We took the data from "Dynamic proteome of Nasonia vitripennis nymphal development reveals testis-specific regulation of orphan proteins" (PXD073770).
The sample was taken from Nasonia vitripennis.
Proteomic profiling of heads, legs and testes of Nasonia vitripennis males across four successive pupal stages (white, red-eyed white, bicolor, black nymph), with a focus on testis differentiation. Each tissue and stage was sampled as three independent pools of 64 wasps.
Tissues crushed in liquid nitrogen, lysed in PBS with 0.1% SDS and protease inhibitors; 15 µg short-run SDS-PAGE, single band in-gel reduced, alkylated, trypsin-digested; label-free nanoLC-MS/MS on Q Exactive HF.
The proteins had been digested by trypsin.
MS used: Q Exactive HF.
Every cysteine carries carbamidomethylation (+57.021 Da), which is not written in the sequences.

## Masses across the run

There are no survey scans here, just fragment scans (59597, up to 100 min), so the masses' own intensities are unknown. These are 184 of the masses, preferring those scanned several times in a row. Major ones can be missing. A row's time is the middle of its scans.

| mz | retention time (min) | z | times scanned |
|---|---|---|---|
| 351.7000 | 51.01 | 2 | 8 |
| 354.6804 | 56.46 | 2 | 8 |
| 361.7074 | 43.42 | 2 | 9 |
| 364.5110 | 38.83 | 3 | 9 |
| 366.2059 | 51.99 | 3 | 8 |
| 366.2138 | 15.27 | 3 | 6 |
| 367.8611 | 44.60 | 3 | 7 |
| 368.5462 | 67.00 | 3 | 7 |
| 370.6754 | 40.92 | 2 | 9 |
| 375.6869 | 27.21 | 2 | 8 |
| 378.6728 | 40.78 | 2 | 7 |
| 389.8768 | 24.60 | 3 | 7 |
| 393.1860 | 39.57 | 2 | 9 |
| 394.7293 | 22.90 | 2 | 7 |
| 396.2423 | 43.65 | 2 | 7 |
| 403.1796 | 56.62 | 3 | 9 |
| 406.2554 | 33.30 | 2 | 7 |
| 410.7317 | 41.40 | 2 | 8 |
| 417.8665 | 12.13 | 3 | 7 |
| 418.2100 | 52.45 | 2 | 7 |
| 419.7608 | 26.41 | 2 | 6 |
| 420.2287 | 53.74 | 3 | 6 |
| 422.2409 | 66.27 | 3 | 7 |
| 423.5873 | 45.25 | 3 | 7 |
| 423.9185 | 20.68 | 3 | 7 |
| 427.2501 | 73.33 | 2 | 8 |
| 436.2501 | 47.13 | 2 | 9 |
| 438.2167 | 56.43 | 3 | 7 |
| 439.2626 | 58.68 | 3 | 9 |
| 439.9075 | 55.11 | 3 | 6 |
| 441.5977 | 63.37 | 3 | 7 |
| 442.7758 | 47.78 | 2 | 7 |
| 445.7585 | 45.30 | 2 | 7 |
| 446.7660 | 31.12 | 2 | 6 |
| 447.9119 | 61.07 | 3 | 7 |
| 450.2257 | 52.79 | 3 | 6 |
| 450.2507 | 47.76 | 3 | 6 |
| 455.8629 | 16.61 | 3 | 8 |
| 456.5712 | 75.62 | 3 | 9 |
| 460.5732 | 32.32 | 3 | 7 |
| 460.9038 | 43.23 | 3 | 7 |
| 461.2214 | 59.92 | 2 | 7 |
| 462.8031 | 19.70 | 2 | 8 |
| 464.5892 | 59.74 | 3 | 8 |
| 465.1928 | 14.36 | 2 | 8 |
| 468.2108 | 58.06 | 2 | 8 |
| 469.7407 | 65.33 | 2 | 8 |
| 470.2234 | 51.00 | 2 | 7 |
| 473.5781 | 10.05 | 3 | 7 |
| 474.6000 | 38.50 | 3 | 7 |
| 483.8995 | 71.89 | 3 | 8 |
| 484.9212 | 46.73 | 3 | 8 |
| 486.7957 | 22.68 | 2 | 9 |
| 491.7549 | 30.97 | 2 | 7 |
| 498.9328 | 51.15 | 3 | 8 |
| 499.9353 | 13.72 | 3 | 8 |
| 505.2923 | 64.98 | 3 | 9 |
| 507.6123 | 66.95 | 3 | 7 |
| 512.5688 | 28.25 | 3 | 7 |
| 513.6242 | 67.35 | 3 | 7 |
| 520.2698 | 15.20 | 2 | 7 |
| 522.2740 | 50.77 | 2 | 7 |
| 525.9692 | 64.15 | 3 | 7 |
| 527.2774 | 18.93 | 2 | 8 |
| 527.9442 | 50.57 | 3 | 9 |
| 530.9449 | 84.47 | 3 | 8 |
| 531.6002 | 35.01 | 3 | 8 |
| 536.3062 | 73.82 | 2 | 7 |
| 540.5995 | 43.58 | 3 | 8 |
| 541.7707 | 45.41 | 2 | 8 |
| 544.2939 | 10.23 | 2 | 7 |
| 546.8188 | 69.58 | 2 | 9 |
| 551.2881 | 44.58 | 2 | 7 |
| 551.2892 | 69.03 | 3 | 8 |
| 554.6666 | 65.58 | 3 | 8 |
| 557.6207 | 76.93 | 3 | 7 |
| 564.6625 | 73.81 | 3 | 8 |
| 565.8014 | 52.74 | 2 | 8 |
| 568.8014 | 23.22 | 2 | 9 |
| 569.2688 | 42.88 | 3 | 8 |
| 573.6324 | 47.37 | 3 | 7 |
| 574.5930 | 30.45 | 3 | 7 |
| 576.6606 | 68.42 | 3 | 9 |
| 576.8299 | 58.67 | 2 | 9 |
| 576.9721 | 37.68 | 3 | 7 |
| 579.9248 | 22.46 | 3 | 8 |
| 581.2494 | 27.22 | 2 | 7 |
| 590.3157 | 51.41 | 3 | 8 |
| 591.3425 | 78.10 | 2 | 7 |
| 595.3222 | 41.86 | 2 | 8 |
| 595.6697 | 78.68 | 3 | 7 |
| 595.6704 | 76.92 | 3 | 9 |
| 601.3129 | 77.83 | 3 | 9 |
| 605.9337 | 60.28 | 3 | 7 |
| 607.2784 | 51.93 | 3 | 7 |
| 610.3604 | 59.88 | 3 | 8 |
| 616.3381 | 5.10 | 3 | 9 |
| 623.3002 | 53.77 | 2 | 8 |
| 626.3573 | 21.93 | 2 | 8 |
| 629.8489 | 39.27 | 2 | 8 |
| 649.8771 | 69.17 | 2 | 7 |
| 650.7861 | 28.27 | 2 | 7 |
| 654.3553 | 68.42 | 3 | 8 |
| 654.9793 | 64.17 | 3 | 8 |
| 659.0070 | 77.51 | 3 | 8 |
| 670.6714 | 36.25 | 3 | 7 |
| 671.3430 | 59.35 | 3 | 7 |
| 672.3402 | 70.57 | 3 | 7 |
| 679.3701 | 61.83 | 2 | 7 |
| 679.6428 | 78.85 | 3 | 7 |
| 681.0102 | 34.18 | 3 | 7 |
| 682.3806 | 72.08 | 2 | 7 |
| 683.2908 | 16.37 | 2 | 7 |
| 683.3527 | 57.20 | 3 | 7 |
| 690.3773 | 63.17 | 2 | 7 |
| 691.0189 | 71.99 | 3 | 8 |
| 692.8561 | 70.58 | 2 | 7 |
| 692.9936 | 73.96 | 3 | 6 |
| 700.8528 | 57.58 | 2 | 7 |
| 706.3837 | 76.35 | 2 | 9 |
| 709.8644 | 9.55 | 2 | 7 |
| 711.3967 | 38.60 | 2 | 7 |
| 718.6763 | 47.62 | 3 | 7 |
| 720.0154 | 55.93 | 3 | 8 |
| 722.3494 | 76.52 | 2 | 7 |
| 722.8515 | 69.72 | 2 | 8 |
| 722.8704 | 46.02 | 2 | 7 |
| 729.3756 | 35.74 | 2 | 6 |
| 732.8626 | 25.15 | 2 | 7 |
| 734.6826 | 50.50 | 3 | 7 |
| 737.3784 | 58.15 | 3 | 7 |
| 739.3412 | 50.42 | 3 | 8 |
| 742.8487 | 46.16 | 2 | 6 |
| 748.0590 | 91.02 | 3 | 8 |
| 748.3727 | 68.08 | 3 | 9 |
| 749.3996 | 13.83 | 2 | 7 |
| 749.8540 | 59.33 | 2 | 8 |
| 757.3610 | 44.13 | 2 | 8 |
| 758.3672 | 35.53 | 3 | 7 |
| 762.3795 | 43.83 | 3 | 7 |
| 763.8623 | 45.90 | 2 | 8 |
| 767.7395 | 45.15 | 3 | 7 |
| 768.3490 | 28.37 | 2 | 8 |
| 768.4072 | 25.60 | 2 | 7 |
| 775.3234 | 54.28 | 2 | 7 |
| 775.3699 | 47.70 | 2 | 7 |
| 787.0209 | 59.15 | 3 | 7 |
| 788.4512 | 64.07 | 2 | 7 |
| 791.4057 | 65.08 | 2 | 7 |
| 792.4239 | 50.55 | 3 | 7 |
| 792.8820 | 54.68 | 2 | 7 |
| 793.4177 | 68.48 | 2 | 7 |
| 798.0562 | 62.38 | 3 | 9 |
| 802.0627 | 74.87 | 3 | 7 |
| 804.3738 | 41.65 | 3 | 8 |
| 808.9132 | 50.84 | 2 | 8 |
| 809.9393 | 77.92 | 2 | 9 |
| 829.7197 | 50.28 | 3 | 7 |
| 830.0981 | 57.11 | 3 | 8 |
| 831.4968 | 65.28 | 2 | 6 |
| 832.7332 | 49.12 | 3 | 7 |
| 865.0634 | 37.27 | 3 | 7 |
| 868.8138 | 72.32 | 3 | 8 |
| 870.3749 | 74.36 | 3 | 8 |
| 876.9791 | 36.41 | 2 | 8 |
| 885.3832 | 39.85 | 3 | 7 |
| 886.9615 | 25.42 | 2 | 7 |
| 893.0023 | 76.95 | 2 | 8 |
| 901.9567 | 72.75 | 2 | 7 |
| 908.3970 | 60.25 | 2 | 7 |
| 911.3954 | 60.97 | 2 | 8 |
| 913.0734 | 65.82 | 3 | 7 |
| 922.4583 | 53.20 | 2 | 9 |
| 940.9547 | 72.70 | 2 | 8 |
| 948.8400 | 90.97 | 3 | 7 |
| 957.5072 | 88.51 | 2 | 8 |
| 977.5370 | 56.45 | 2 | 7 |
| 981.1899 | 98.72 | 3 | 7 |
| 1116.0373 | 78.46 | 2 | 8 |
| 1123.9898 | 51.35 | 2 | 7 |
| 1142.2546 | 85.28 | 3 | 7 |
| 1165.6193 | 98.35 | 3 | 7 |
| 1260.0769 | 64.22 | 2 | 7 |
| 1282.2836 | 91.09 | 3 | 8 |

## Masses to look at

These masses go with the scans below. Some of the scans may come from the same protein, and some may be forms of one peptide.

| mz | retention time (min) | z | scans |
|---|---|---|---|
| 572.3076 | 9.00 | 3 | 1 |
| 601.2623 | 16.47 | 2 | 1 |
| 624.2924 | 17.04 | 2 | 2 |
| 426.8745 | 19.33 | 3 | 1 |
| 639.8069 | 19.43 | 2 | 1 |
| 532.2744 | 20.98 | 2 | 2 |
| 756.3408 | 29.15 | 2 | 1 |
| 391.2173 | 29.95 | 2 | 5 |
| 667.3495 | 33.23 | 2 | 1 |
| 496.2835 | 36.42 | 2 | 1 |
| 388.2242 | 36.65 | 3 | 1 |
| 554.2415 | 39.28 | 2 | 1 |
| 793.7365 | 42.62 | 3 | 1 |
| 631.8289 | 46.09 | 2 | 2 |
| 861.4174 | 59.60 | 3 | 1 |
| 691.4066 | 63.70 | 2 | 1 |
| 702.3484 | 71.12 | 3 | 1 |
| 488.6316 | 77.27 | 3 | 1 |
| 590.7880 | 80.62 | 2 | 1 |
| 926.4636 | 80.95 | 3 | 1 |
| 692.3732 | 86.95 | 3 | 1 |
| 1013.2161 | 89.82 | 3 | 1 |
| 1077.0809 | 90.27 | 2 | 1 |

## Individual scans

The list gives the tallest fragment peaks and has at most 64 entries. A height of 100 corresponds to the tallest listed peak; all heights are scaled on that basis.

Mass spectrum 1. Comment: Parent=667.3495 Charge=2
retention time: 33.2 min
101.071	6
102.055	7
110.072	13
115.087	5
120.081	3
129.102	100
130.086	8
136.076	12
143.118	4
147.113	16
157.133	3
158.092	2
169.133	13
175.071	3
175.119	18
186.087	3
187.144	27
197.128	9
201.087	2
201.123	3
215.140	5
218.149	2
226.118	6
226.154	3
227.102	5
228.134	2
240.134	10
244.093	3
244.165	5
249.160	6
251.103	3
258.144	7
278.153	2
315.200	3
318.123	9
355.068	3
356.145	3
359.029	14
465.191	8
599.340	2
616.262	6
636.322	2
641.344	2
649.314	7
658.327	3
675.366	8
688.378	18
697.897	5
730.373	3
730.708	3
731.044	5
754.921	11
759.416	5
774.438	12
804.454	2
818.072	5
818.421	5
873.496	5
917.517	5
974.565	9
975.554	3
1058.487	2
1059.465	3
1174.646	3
Interpreted peaks: 147.113 -> y1; 218.149 -> y2; 675.366 -> y6; 774.438 -> y7; 873.496 -> y8; 974.565 -> y9; 175.071 -> b2; 129.102 -> y1-H2O; 130.086 -> y1-NH3; 201.123 -> y2-NH3; 101.071 -> imm(Q); 102.055 -> imm(E)
Putative peptide: SSGQTVVTLNEAK
How sure: 90%
From: Enhancer of polycomb-like protein (A0A7M7Q410)

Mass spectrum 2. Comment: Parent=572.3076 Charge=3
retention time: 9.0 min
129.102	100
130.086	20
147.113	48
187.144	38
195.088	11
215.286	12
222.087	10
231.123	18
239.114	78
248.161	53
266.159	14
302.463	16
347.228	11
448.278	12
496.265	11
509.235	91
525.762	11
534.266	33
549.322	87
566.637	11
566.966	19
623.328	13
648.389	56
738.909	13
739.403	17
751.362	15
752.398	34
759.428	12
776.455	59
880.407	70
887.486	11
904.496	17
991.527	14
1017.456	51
Interpreted peaks: 147.113 -> y1; 248.161 -> y2; 347.228 -> y3; 448.278 -> y4; 549.322 -> y5; 648.389 -> y6; 776.455 -> y7; 904.496 -> y8; 991.527 -> y9; 496.265 -> y9++; 738.909 -> y13++; 239.114 -> b2; 623.328 -> b5; 534.266 -> b9++; 129.102 -> y1-H2O; 130.086 -> y1-NH3; 266.159 -> y5-H2O++; 759.428 -> y7-NH3; 887.486 -> y8-NH3; 525.762 -> b9-NH3++; 566.637 -> precursor-NH3+++; 566.966 -> precursor-NH3+++ M+1
Putative peptide: THKQQTSQQVTTVTK
How sure: 99%
From: Catenin delta-2 (A0A7M7QYM6)

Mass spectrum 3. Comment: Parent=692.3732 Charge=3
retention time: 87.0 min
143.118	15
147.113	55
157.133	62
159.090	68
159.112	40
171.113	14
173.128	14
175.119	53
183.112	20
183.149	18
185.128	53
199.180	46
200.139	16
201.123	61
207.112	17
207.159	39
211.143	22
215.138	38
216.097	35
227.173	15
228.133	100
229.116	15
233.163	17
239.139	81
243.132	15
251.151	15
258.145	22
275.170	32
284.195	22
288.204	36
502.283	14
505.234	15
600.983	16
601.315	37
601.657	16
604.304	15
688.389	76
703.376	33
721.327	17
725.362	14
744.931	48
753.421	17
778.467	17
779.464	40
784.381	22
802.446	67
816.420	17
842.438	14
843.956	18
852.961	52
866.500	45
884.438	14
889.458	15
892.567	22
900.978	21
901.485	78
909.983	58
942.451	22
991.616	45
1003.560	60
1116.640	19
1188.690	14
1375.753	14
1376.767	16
Interpreted peaks: 147.113 -> y1; 275.170 -> y2; 753.421 -> y6; 866.500 -> y7; 1003.560 -> y8; 502.283 -> y8++; 1116.640 -> y9; 1375.753 -> y12; 688.389 -> y12++; 744.931 -> y13++; 802.446 -> y14++; 852.961 -> y15++; 909.983 -> y16++; 900.978 -> b16++; 258.145 -> y2-NH3; 843.956 -> y15-H2O++; 901.485 -> y16-NH3++; 239.139 -> b2-H2O; 942.451 -> b9-NH3; 842.438 -> b15-H2O++; 1376.767 -> y12 M+1
Putative peptide: (+42.01)-TLNTDISTALHLLEHVQK
How sure: 99%
From: Multiple PDZ domain protein (A0A7M7QCN3)

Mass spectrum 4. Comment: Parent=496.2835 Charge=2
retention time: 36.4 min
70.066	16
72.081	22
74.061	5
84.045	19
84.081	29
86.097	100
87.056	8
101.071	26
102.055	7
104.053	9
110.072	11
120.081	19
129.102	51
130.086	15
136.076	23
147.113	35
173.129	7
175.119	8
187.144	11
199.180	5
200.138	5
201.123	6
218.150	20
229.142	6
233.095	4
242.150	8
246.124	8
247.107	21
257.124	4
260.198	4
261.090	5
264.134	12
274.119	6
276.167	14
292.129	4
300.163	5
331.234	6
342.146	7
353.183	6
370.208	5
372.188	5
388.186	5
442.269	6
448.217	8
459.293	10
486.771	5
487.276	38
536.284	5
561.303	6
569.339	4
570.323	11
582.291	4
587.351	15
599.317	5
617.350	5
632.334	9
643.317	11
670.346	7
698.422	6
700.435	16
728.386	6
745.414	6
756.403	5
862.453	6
Interpreted peaks: 147.113 -> y1; 218.150 -> y2; 331.234 -> y3; 459.293 -> y4; 587.351 -> y5; 700.435 -> y6; 292.129 -> b2; 129.102 -> y1-H2O; 130.086 -> y1-NH3; 200.138 -> y2-H2O; 201.123 -> y2-NH3; 442.269 -> y4-NH3; 570.323 -> y5-NH3; 274.119 -> b2-H2O; 388.186 -> b3-NH3; 643.317 -> b5-H2O; 756.403 -> b6-H2O; 101.071 -> a1; 264.134 -> a2; 487.276 -> precursor-H2O++; 242.150 -> int. LQ; 257.124 -> int. QQ; 370.208 -> int. LQQ; 84.045 -> imm(Q-NH3); 84.081 -> imm(K-NH3); 86.097 -> imm(L/I); 136.076 -> imm(Y)
Putative peptide: QYLQQLAK
How sure: 99%
From: WH1 domain-containing protein (100116286, A0A7M7HCE1)

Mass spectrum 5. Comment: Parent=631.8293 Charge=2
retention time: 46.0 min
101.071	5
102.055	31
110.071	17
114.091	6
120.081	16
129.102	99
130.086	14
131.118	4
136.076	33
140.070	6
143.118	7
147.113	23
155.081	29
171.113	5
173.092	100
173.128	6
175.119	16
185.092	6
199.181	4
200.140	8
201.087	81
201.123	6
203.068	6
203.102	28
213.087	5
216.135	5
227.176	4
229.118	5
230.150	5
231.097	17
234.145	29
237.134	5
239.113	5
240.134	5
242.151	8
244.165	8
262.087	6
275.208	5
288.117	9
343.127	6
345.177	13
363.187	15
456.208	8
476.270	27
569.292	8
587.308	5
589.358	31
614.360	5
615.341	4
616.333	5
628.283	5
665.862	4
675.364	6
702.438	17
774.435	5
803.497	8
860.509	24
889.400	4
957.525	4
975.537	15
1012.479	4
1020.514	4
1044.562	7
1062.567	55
Interpreted peaks: 147.113 -> y1; 234.145 -> y2; 363.187 -> y3; 476.270 -> y4; 589.358 -> y5; 702.438 -> y6; 860.509 -> y8; 975.537 -> y9; 1062.567 -> y10; 201.087 -> b2; 288.117 -> b3; 129.102 -> y1-H2O; 130.086 -> y1-NH3; 216.135 -> y2-H2O; 345.177 -> y3-H2O; 957.525 -> y9-H2O; 1044.562 -> y10-H2O; 587.308 -> y11-H2O++; 173.092 -> a2; 199.181 -> int. IL-CO; 227.176 -> int. IL; 102.055 -> imm(E)
Putative peptide: AESDGTILLESK
How sure: 99%
From: WH1 domain-containing protein (100116286, A0A7M7HCE1)

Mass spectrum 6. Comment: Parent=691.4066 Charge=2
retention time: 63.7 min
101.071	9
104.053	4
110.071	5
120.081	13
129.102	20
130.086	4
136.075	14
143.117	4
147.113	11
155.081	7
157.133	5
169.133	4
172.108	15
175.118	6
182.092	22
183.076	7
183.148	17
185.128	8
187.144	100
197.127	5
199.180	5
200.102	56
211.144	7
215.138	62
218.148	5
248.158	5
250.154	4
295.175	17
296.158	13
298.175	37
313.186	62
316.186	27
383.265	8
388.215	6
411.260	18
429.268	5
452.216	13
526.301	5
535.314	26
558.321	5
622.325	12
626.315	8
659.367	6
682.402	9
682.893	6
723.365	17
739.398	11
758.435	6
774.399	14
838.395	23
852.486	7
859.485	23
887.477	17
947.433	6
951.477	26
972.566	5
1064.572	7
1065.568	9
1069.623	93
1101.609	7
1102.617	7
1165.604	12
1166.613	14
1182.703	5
Interpreted peaks: 147.113 -> y1; 218.148 -> y2; 758.435 -> y7; 859.485 -> y8; 972.566 -> y9; 1069.623 -> y10; 535.314 -> y10++; 1182.703 -> y11; 200.102 -> b2; 313.186 -> b3; 129.102 -> y1-H2O; 130.086 -> y1-NH3; 182.092 -> b2-H2O; 183.076 -> b2-NH3; 295.175 -> b3-H2O; 296.158 -> b3-NH3; 101.071 -> a1; 172.108 -> a2; 682.402 -> precursor-H2O++; 682.893 -> precursor-NH3++; 626.315 -> int. PITNAE
Putative peptide: QAIPITNAELLAK
How sure: 99%
From: WH1 domain-containing protein (100116286, A0A7M7HCE1)
Likely interfering peptide: TLTIIDTGIGM(+15.99)TK [z=2] - 215.138 -> b2; 248.158 -> y2; 316.186 -> b3; 429.268 -> b4; 452.216 -> y4; 723.365 -> y7; 838.395 -> y8; 951.477 -> y9; 1165.604 -> y11

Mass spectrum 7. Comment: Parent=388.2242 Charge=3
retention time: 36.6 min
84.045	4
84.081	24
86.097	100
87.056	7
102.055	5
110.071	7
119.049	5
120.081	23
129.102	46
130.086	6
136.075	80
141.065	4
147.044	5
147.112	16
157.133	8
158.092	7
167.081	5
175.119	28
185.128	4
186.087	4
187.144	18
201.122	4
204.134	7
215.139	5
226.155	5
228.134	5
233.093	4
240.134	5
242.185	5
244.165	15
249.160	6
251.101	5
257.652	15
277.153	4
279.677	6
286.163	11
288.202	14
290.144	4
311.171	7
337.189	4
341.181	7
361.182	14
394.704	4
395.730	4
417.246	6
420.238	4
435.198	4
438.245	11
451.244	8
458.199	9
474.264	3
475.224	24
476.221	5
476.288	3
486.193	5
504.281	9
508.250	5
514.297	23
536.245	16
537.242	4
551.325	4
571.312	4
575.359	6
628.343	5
Interpreted peaks: 175.119 -> y1; 290.144 -> y2; 361.182 -> y3; 475.224 -> y4; 575.359 -> b5; 158.092 -> y1-NH3; 458.199 -> y4-NH3; 476.288 -> int. KLYA; 84.081 -> imm(K-NH3); 86.097 -> imm(L/I); 87.056 -> imm(N); 136.075 -> imm(Y)
Putative peptide: VKLYALNADR
How sure: 99%
From: WH1 domain-containing protein (100116286, A0A7M7HCE1)

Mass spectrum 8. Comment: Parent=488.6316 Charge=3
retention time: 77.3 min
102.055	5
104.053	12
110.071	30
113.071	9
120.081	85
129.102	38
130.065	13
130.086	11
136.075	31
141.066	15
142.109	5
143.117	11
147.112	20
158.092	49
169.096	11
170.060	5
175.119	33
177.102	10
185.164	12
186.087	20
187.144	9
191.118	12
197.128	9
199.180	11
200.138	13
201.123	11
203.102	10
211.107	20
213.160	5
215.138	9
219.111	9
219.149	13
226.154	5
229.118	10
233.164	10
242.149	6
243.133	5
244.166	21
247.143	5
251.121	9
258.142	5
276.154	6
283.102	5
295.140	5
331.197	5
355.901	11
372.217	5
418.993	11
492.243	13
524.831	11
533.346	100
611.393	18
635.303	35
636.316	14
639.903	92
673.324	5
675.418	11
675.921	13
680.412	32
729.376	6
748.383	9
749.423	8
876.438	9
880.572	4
Interpreted peaks: 175.119 -> y1; 533.346 -> y9++; 611.393 -> y11++; 639.903 -> y12++; 675.418 -> y13++; 186.087 -> b2; 880.572 -> y7-NH3; 524.831 -> y9-NH3++; 283.102 -> b4-NH3; 158.092 -> a2; 675.921 -> y13++ M+1
Putative peptide: NAGGVPALINLLRR
How sure: 90%
From: Catenin delta-2 (A0A7M7QYM6)

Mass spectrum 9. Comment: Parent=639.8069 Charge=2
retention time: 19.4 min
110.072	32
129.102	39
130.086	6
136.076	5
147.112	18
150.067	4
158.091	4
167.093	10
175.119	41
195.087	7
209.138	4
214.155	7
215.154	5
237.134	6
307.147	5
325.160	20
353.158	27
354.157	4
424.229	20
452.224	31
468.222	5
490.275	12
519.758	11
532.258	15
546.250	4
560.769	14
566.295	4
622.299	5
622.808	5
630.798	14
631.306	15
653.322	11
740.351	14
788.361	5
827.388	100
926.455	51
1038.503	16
Interpreted peaks: 175.119 -> y1; 566.295 -> y4; 653.322 -> y5; 740.351 -> y6; 827.388 -> y7; 926.455 -> y8; 532.258 -> y9++; 560.769 -> y10++; 353.158 -> b4; 452.224 -> b5; 158.091 -> y1-NH3; 325.160 -> a4; 424.229 -> a5; 630.798 -> precursor-H2O++; 167.093 -> int. GH-CO; 195.087 -> int. GH; 209.138 -> int. HV-CO; 237.134 -> int. HV; 110.072 -> imm(H); 136.076 -> imm(Y)
Putative peptide: GTGHVSSSYIDR
How sure: 99%
From: WH1 domain-containing protein (100116286, A0A7M7HCE1)

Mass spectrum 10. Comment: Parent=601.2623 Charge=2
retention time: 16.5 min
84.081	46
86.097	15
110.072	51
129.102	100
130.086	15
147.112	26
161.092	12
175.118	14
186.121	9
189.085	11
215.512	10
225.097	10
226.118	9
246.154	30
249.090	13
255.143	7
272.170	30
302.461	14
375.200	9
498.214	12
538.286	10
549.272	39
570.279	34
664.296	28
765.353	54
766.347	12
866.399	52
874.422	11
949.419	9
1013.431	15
Interpreted peaks: 175.118 -> y1; 272.170 -> y2; 549.272 -> y4; 664.296 -> y5; 765.353 -> y6; 866.399 -> y7; 1013.431 -> y8; 189.085 -> b2; 255.143 -> y2-NH3; 498.214 -> y8-H2O++; 161.092 -> a2
Putative peptide: TSM(+15.99)TTDYNPR
How sure: 99%
From: 15-hydroxyprostaglandin dehydrogenase [NAD(+)] (103315740, A0A7M7H8T2)

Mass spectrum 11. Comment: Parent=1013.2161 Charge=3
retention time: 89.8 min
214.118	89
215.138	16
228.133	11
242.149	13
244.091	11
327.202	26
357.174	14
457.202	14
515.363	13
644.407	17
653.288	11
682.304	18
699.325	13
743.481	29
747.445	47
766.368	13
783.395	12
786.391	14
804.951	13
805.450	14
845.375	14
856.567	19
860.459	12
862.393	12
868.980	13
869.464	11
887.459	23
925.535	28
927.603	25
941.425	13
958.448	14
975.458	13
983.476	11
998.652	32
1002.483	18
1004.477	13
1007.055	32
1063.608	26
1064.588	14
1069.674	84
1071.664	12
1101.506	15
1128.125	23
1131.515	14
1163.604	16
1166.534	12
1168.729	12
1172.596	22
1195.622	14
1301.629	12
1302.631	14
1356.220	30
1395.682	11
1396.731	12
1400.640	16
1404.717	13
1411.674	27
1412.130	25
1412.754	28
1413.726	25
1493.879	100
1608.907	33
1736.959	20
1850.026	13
Interpreted peaks: 515.363 -> y4; 644.407 -> y5; 743.481 -> y6; 856.567 -> y7; 927.603 -> y8; 998.652 -> y9; 1069.674 -> y10; 1168.729 -> y11; 1493.879 -> y14; 747.445 -> y14++; 1608.907 -> y15; 804.951 -> y15++; 1736.959 -> y16; 868.980 -> y16++; 1850.026 -> y17; 925.535 -> y17++; 1007.055 -> y18++; 1063.608 -> y19++; 1128.125 -> y20++; 1356.220 -> y24++; 1412.754 -> y25++; 214.118 -> b2; 327.202 -> b3; 783.395 -> b7; 860.459 -> y16-NH3++; 653.288 -> b6-NH3; 766.368 -> b7-NH3; 228.133 -> int. IN; 242.149 -> int. LQ; 244.091 -> int. QD; 357.174 -> int. NLE; 457.202 -> int. INDN; 805.450 -> y15++ M+1
Putative peptide: NVINDNLELYLQDPNNVAAAIVEIVKR
How sure: 99%
From: 15-hydroxyprostaglandin dehydrogenase [NAD(+)] (103315740, A0A7M7H8T2)

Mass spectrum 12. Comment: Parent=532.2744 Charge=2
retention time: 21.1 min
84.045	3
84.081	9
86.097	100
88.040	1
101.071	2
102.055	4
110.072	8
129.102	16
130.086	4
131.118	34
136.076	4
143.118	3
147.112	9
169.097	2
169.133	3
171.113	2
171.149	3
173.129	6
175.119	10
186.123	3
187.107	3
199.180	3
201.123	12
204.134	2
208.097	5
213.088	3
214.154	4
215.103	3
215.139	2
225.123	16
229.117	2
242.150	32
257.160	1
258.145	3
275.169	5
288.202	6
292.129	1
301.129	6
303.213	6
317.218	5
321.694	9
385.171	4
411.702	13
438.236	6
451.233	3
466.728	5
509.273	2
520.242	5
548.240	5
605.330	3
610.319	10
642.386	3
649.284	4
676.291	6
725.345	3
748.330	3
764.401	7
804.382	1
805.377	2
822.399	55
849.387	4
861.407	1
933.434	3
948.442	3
Interpreted peaks: 147.112 -> y1; 275.169 -> y2; 438.236 -> y3; 509.273 -> y4; 610.319 -> y5; 725.345 -> y6; 822.399 -> y7; 411.702 -> y7++; 242.150 -> b2; 129.102 -> y1-H2O; 130.086 -> y1-NH3; 257.160 -> y2-H2O; 258.145 -> y2-NH3; 804.382 -> y7-H2O; 805.377 -> y7-NH3; 933.434 -> y8-NH3; 466.728 -> y8-H2O++; 225.123 -> b2-NH3; 214.154 -> a2; 213.088 -> int. PD; 292.129 -> int. YQ; 385.171 -> int. PDTA; 676.291 -> int. PDTAYQ; 84.045 -> imm(Q-NH3); 84.081 -> imm(K-NH3); 86.097 -> imm(L/I); 88.040 -> imm(D); 101.071 -> imm(Q); 136.076 -> imm(Y)
Putative peptide: IQPDTAYQK
How sure: 99%
From: WH1 domain-containing protein (100116286, A0A7M7HCE1)

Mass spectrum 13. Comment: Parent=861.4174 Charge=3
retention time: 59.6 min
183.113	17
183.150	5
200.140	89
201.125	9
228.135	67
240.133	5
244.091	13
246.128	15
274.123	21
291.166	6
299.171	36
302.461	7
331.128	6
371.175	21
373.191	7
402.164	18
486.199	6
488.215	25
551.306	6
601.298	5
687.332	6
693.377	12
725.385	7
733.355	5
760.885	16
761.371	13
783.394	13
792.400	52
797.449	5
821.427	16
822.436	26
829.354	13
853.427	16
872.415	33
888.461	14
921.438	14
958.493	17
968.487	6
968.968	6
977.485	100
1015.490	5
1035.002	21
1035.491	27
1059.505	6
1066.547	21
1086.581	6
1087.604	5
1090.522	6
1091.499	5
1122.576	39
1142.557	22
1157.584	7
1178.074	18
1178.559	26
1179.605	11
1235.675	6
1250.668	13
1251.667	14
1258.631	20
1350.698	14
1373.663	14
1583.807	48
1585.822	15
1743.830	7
Interpreted peaks: 693.377 -> y6; 821.427 -> y7; 958.493 -> y8; 1157.584 -> y10; 1258.631 -> y11; 1373.663 -> y12; 687.332 -> y12++; 1583.807 -> y14; 792.400 -> y14++; 1743.830 -> y15; 872.415 -> y15++; 977.485 -> y17++; 1035.002 -> y18++; 1142.557 -> y20++; 1178.074 -> y21++; 228.135 -> b2; 299.171 -> b3; 783.394 -> y14-H2O++; 968.487 -> y17-H2O++; 968.968 -> y17-NH3++; 1090.522 -> y19-NH3++; 200.140 -> a2; 244.091 -> int. QD; 246.128 -> int. LC-CO; 274.123 -> int. LC; 331.128 -> int. SQD; 371.175 -> int. PLC; 402.164 -> int. ASQD; 486.199 -> int. DPLC
Putative peptide: NIASQDPLCPIDTAQHQAAFQTR
How sure: 99%
From: Multiple PDZ domain protein (A0A7M7QCN3)

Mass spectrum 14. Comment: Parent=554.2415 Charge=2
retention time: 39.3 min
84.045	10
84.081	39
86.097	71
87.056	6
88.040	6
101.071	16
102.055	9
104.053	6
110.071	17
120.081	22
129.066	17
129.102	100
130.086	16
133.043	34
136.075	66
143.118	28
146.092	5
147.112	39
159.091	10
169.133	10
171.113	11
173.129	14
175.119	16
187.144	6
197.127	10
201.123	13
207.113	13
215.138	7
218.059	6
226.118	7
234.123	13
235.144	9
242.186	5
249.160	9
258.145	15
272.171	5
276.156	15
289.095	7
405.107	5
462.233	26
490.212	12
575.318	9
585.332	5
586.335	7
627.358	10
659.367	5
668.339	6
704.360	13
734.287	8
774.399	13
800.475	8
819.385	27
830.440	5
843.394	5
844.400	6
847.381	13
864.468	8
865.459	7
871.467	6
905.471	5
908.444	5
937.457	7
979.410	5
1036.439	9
Interpreted peaks: 147.112 -> y1; 276.156 -> y2; 462.233 -> y3; 575.318 -> y4; 704.360 -> y5; 819.385 -> y6; 979.410 -> y7; 490.212 -> y7++; 1036.439 -> y8; 129.066 -> b2; 289.095 -> b3; 129.102 -> y1-H2O; 130.086 -> y1-NH3; 258.145 -> y2-H2O; 101.071 -> a2; 405.107 -> int. CDE; 84.045 -> imm(E-H2O); 84.081 -> imm(K-NH3); 86.097 -> imm(L/I); 88.040 -> imm(D); 102.055 -> imm(E); 133.043 -> imm(C(cam)); 159.091 -> imm(W)
Putative peptide: AGCDEIWEK
How sure: 99%
From: WH1 domain-containing protein (100116286, A0A7M7HCE1)

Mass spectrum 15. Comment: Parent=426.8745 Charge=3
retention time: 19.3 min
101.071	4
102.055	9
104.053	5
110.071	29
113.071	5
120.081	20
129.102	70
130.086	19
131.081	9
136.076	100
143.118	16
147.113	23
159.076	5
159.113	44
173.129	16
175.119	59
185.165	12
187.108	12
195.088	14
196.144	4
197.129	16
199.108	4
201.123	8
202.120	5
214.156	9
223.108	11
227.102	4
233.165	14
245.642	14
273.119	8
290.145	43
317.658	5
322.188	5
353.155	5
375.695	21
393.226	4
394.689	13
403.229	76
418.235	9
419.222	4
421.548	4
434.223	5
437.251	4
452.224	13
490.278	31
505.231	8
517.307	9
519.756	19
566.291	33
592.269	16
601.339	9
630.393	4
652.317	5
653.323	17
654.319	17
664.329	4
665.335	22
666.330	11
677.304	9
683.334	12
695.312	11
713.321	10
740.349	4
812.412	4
Same neutral mass as scan 9, in a different charge state and at about the same time. Recurring here: scan 9's b4, b5, y1, y4, y5 and y6.
Interpreted peaks: 175.119 -> y1; 290.145 -> y2; 403.229 -> y3; 202.120 -> y3++; 566.291 -> y4; 653.323 -> y5; 740.349 -> y6; 159.076 -> b2; 353.155 -> b4; 452.224 -> b5; 713.321 -> b8; 273.119 -> y2-NH3; 695.312 -> b8-H2O; 131.081 -> a2; 159.113 -> int. VS-CO; 187.108 -> int. VS; 195.088 -> int. GH; 110.071 -> imm(H); 136.076 -> imm(Y)
Putative peptide: GTGHVSSSYIDR
How sure: 99%
From: WH1 domain-containing protein (100116286, A0A7M7HCE1)

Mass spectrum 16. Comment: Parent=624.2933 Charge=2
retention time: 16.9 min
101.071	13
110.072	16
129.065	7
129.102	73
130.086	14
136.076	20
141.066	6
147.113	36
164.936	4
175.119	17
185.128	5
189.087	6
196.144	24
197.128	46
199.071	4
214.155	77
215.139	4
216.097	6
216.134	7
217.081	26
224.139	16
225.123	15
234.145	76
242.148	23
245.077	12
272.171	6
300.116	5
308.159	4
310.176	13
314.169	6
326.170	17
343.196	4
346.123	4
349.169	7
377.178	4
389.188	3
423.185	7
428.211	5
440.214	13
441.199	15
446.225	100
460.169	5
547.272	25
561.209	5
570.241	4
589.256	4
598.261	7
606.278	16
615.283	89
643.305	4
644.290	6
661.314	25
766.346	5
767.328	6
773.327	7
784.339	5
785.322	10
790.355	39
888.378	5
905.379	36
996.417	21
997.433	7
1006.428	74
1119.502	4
Interpreted peaks: 147.113 -> y1; 234.145 -> y2; 349.169 -> y3; 446.225 -> y4; 547.272 -> y5; 661.314 -> y6; 790.355 -> y7; 905.379 -> y8; 1006.428 -> y9; 1119.502 -> y10; 242.148 -> b2; 343.196 -> b3; 129.102 -> y1-H2O; 130.086 -> y1-NH3; 216.134 -> y2-H2O; 428.211 -> y4-H2O; 643.305 -> y6-H2O; 644.290 -> y6-NH3; 773.327 -> y7-NH3; 224.139 -> b2-H2O; 225.123 -> b2-NH3; 326.170 -> b3-NH3; 440.214 -> b4-H2O; 441.199 -> b4-NH3; 570.241 -> b5-NH3; 784.339 -> b7-H2O; 785.322 -> b7-NH3; 996.417 -> b9-H2O; 101.071 -> a1; 214.155 -> a2; 615.283 -> precursor-H2O++; 189.087 -> int. TD-CO; 197.128 -> int. LT-H2O; 199.071 -> int. TD-H2O; 215.139 -> int. LT; 216.097 -> int. NT; 217.081 -> int. TD; 245.077 -> int. DE; 300.116 -> int. PDS; 346.123 -> int. TDE; 460.169 -> int. TDEN
Putative peptide: QLTDENTPDSK
How sure: 99%
From: WH1 domain-containing protein (100116286, A0A7M7HCE1)

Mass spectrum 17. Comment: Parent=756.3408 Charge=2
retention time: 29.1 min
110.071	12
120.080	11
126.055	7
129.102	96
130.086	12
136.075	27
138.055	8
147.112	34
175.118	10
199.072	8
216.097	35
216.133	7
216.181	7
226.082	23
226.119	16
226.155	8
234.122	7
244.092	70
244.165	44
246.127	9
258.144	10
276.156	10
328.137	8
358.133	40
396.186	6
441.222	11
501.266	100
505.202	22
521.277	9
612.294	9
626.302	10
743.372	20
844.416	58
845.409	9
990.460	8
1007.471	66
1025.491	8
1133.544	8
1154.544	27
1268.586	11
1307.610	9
Interpreted peaks: 147.112 -> y1; 276.156 -> y2; 501.266 -> y4; 743.372 -> y6; 844.416 -> y7; 1007.471 -> y8; 1154.544 -> y9; 1268.586 -> y10; 244.092 -> b2; 358.133 -> b3; 505.202 -> b4; 129.102 -> y1-H2O; 130.086 -> y1-NH3; 258.144 -> y2-H2O; 612.294 -> y5-NH3; 990.460 -> y8-NH3; 226.082 -> b2-H2O; 216.097 -> a2; 226.119 -> int. QP; 120.080 -> imm(F); 136.075 -> imm(Y)
Putative peptide: NENFYTNQPQEK
How sure: 99%
From: Zyxin (100114327, A0A7M7IQT0)

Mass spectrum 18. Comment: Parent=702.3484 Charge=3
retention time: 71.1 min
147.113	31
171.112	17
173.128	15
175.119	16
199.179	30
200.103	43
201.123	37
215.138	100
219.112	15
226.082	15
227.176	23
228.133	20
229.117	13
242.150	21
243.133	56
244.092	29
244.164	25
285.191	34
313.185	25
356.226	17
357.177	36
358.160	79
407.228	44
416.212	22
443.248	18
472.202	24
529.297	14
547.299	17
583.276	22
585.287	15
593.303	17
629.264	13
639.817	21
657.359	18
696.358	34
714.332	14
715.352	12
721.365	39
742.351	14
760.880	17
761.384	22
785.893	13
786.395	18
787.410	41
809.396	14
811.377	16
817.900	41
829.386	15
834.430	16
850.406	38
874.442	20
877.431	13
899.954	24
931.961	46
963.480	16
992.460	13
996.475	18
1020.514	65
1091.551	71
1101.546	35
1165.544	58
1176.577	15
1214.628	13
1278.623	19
Interpreted peaks: 147.113 -> y1; 547.299 -> y4; 721.365 -> y6; 1165.544 -> y10; 583.276 -> y10++; 1278.623 -> y11; 639.817 -> y11++; 696.358 -> y12++; 760.880 -> y13++; 817.900 -> y14++; 874.442 -> y15++; 931.961 -> y16++; 996.475 -> y17++; 243.133 -> b2; 358.160 -> b3; 585.287 -> b5; 714.332 -> b6; 1101.546 -> y10-CH4SO; 1214.628 -> y11-CH4SO; 899.954 -> y16-CH4SO++; 809.396 -> b7-H2O; 215.138 -> a2; 357.177 -> int. INE; 472.202 -> int. EDIN; 761.384 -> y13++ M+1
Putative peptide: LEDINELIGNCLSSPM(+15.99)RK
How sure: 99%
From: WH1 domain-containing protein (100116286, A0A7M7HCE1)
Likely interfering peptide: AAGLAGIEQWPYK [z=2] - 200.103 -> b3; 313.185 -> b4; 407.228 -> y3; 593.303 -> y4; 850.406 -> y6; 1020.514 -> y8; 1091.551 -> y9

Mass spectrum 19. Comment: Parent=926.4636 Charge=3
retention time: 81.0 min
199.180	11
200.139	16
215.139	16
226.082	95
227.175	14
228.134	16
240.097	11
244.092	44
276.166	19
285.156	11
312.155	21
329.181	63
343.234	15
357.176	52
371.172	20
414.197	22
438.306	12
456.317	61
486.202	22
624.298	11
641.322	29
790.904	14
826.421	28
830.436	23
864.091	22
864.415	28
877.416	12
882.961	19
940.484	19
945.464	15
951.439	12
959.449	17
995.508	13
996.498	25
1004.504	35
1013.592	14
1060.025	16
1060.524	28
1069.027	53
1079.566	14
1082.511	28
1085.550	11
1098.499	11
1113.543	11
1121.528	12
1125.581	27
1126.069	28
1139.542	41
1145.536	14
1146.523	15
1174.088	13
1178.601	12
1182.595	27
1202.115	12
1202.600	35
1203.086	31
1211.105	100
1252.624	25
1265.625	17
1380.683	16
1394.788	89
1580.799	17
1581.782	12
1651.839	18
Interpreted peaks: 830.436 -> y8; 945.464 -> y9; 1082.511 -> y10; 1139.542 -> y11; 1252.624 -> y12; 1380.683 -> y13; 1580.799 -> y15; 790.904 -> y15++; 1651.839 -> y16; 826.421 -> y16++; 882.961 -> y17++; 940.484 -> y18++; 1004.504 -> y19++; 1069.027 -> y20++; 1125.581 -> y21++; 1182.595 -> y22++; 1211.105 -> y23++; 244.092 -> b2; 357.176 -> b3; 414.197 -> b4; 641.322 -> b6; 1121.528 -> y11-H2O; 995.508 -> y19-H2O++; 1060.025 -> y20-H2O++; 1060.524 -> y20-NH3++; 1174.088 -> y22-NH3++; 1202.600 -> y23-NH3++; 226.082 -> b2-H2O; 624.298 -> b6-NH3; 329.181 -> a3; 200.139 -> int. NI-CO; 228.134 -> int. NI; 285.156 -> int. NIG
Putative peptide: (+42.01)-SNIGNLEQDIASLQLGHDGSHTTTVK
How sure: 99%
From: Zyxin (100114327, A0A7M7IQT0)
Likely interfering peptide: TLKLPGVQPLEVLESVK [z=2] - 215.139 -> b2; 343.234 -> b3; 456.317 -> b4; 1013.592 -> y9; 1394.788 -> y13

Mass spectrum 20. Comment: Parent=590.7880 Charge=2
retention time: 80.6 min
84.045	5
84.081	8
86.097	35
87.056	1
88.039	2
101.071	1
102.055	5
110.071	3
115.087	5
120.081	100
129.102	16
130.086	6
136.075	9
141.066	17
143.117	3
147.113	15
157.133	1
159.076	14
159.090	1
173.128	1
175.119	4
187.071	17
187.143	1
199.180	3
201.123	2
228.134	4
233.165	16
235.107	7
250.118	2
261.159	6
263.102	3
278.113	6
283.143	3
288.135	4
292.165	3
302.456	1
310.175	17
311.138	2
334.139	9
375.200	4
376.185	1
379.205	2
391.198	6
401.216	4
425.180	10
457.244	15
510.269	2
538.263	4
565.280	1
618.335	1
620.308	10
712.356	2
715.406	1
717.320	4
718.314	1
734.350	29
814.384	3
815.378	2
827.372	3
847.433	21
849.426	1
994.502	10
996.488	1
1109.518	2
Interpreted peaks: 147.113 -> y1; 310.175 -> y2; 457.244 -> y3; 620.308 -> y4; 734.350 -> y5; 847.433 -> y6; 994.502 -> y7; 187.071 -> b2; 334.139 -> b3; 129.102 -> y1-H2O; 130.086 -> y1-NH3; 292.165 -> y2-H2O; 717.320 -> y5-NH3; 159.076 -> a2; 228.134 -> int. LN; 233.165 -> int. FL-CO; 235.107 -> int. DF-CO; 250.118 -> int. NY-CO; 261.159 -> int. FL; 263.102 -> int. DF; 278.113 -> int. NY; 283.143 -> int. YF-CO; 311.138 -> int. YF; 375.200 -> int. FLN; 376.185 -> int. DFL; 391.198 -> int. LNY; 425.180 -> int. NYF; 538.263 -> int. FLNY; 84.081 -> imm(K-NH3); 86.097 -> imm(L/I); 87.056 -> imm(N); 88.039 -> imm(D); 120.081 -> imm(F); 136.075 -> imm(Y)
Putative peptide: ADFLNYFYK
How sure: 99%
From: WH1 domain-containing protein (100116286, A0A7M7HCE1)

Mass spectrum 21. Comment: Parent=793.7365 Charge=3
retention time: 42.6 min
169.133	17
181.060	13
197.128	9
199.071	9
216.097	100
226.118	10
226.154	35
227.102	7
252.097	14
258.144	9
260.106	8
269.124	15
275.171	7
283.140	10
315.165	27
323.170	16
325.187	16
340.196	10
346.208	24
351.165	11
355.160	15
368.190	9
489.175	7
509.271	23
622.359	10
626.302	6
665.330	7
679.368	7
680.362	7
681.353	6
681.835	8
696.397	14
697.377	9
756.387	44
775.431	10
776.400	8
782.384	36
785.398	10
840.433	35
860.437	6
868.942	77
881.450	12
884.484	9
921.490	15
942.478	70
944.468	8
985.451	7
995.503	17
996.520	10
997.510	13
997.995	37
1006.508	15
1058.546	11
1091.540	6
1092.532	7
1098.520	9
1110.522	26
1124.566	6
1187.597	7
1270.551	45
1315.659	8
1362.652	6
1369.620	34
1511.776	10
Interpreted peaks: no ion series assigned
Putative peptide: unassigned

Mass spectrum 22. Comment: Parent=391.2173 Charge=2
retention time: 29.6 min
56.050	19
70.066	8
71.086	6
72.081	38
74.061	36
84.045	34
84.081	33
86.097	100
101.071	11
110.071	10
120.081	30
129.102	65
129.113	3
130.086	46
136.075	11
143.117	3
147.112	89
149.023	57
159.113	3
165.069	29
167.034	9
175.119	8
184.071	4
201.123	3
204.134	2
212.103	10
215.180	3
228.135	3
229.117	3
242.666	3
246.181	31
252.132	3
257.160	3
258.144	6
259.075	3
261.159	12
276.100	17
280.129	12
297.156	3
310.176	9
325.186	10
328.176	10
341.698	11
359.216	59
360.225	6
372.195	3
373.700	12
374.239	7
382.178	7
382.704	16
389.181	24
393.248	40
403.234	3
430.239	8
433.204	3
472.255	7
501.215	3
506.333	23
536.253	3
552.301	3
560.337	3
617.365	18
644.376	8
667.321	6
Interpreted peaks: no ion series assigned
Putative peptide: unknown

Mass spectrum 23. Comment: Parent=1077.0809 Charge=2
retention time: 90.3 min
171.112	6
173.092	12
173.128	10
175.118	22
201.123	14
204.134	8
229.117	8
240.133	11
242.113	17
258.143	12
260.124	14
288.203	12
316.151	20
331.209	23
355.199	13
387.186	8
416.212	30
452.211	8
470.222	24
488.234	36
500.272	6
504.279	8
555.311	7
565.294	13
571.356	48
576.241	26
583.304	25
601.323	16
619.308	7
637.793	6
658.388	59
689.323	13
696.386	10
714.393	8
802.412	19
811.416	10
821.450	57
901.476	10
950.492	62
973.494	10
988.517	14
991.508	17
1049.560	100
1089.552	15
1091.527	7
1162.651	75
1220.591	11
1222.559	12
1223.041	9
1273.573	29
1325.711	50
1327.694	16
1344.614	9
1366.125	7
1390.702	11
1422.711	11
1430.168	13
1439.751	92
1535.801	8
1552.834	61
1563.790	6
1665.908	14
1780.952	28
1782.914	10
Interpreted peaks: 175.118 -> y1; 288.203 -> y2; 571.356 -> y5; 658.388 -> y6; 821.450 -> y7; 950.492 -> y8; 1049.560 -> y9; 1162.651 -> y10; 1325.711 -> y11; 1439.751 -> y12; 1552.834 -> y13; 1665.908 -> y14; 1780.952 -> y15; 173.092 -> b2; 260.124 -> b3; 488.234 -> b5; 601.323 -> b6; 991.508 -> b9; 1535.801 -> y13-NH3; 242.113 -> b3-H2O; 355.199 -> b4-H2O; 470.222 -> b5-H2O; 583.304 -> b6-H2O; 696.386 -> b7-H2O; 811.416 -> b8-NH3; 973.494 -> b9-H2O; 173.128 -> int. SI-CO; 201.123 -> int. SI; 229.117 -> int. ID; 316.151 -> int. SID; 387.186 -> int. ASID; 504.279 -> int. ILNY
Putative peptide: TASIDILNYIVEYSPSVIR
How sure: 99%
From: WH1 domain-containing protein (100116286, A0A7M7HCE1)
Likely interfering peptide: NYDGDVQSDSVAQGFGSLGLMTSVLLCPDGK [z=3] - 204.134 -> y2; 416.212 -> y4; 576.241 -> y5; 689.323 -> y6; 802.412 -> y7; 901.476 -> y8; 988.517 -> y9; 1089.552 -> y10; 1390.702 -> y13

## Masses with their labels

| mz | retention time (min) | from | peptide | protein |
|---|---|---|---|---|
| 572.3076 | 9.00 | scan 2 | THKQQTSQQVTTVTK | Catenin delta-2 (A0A7M7QYM6) |
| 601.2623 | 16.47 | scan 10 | TSM(+15.99)TTDYNPR | 15-hydroxyprostaglandin dehydrogenase [NAD(+)] (A0A7M7H8T2) |
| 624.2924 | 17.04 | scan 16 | QLTDENTPDSK | WH1 domain-containing protein (A0A7M7HCE1) |
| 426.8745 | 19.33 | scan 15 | GTGHVSSSYIDR | WH1 domain-containing protein (A0A7M7HCE1) |
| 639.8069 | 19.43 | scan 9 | GTGHVSSSYIDR | WH1 domain-containing protein (A0A7M7HCE1) |
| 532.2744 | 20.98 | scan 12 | IQPDTAYQK | WH1 domain-containing protein (A0A7M7HCE1) |
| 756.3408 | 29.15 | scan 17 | NENFYTNQPQEK | Zyxin (A0A7M7IQT0) |
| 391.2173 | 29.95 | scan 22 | unknown | - |
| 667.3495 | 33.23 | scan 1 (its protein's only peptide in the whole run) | SSGQTVVTLNEAK | Enhancer of polycomb-like protein (A0A7M7Q410) (rests on one peptide) |
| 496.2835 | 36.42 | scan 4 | QYLQQLAK | WH1 domain-containing protein (A0A7M7HCE1) |
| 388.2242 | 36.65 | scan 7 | VKLYALNADR | WH1 domain-containing protein (A0A7M7HCE1) |
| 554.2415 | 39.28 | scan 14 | AGCDEIWEK | WH1 domain-containing protein (A0A7M7HCE1) |
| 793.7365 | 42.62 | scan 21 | unknown | - |
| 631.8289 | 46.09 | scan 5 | AESDGTILLESK | WH1 domain-containing protein (A0A7M7HCE1) |
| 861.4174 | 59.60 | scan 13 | NIASQDPLCPIDTAQHQAAFQTR | Multiple PDZ domain protein (A0A7M7QCN3) |
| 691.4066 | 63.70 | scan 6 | QAIPITNAELLAK | WH1 domain-containing protein (A0A7M7HCE1) |
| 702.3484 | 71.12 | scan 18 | LEDINELIGNCLSSPM(+15.99)RK | WH1 domain-containing protein (A0A7M7HCE1) |
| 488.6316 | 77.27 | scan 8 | NAGGVPALINLLRR | Catenin delta-2 (A0A7M7QYM6) |
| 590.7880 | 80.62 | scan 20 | ADFLNYFYK | WH1 domain-containing protein (A0A7M7HCE1) |
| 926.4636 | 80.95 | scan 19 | (+42.01)-SNIGNLEQDIASLQLGHDGSHTTTVK | Zyxin (A0A7M7IQT0) |
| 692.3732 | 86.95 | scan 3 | (+42.01)-TLNTDISTALHLLEHVQK | Multiple PDZ domain protein (A0A7M7QCN3) |
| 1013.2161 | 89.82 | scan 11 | NVINDNLELYLQDPNNVAAAIVEIVKR | 15-hydroxyprostaglandin dehydrogenase [NAD(+)] (A0A7M7H8T2) |
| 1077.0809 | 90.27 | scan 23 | TASIDILNYIVEYSPSVIR | WH1 domain-containing protein (A0A7M7HCE1) |

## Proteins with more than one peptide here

- Scans 2 and 8: 2 peptides of Catenin delta-2 (A0A7M7QYM6). These scans cover residues 82-96 and 423-436 of its 1005 residues.
- Scans 3 and 13: 2 peptides of Multiple PDZ domain protein (A0A7M7QCN3). These scans cover residues 2-19 and 860-882 of its 2551 residues.
- Scans 4, 5, 6, 7, 9, 12, 14, 15, 16, 18, 20 and 23: 11 peptides of WH1 domain-containing protein (100116286, A0A7M7HCE1). These scans cover residues 8-17, 23-34, 44-64, 88-96, 142-159, 240-247, 250-262, 319-329, 381-399 and 460-468 of its 843 residues.
- Scans 10 and 11: 2 peptides of 15-hydroxyprostaglandin dehydrogenase [NAD(+)] (103315740, A0A7M7H8T2). These scans cover residues 190-199 and 209-235 of its 266 residues.
- Scans 17 and 19: 2 peptides of Zyxin (100114327, A0A7M7IQT0). These scans cover residues 103-128 and 213-224 of its 644 residues.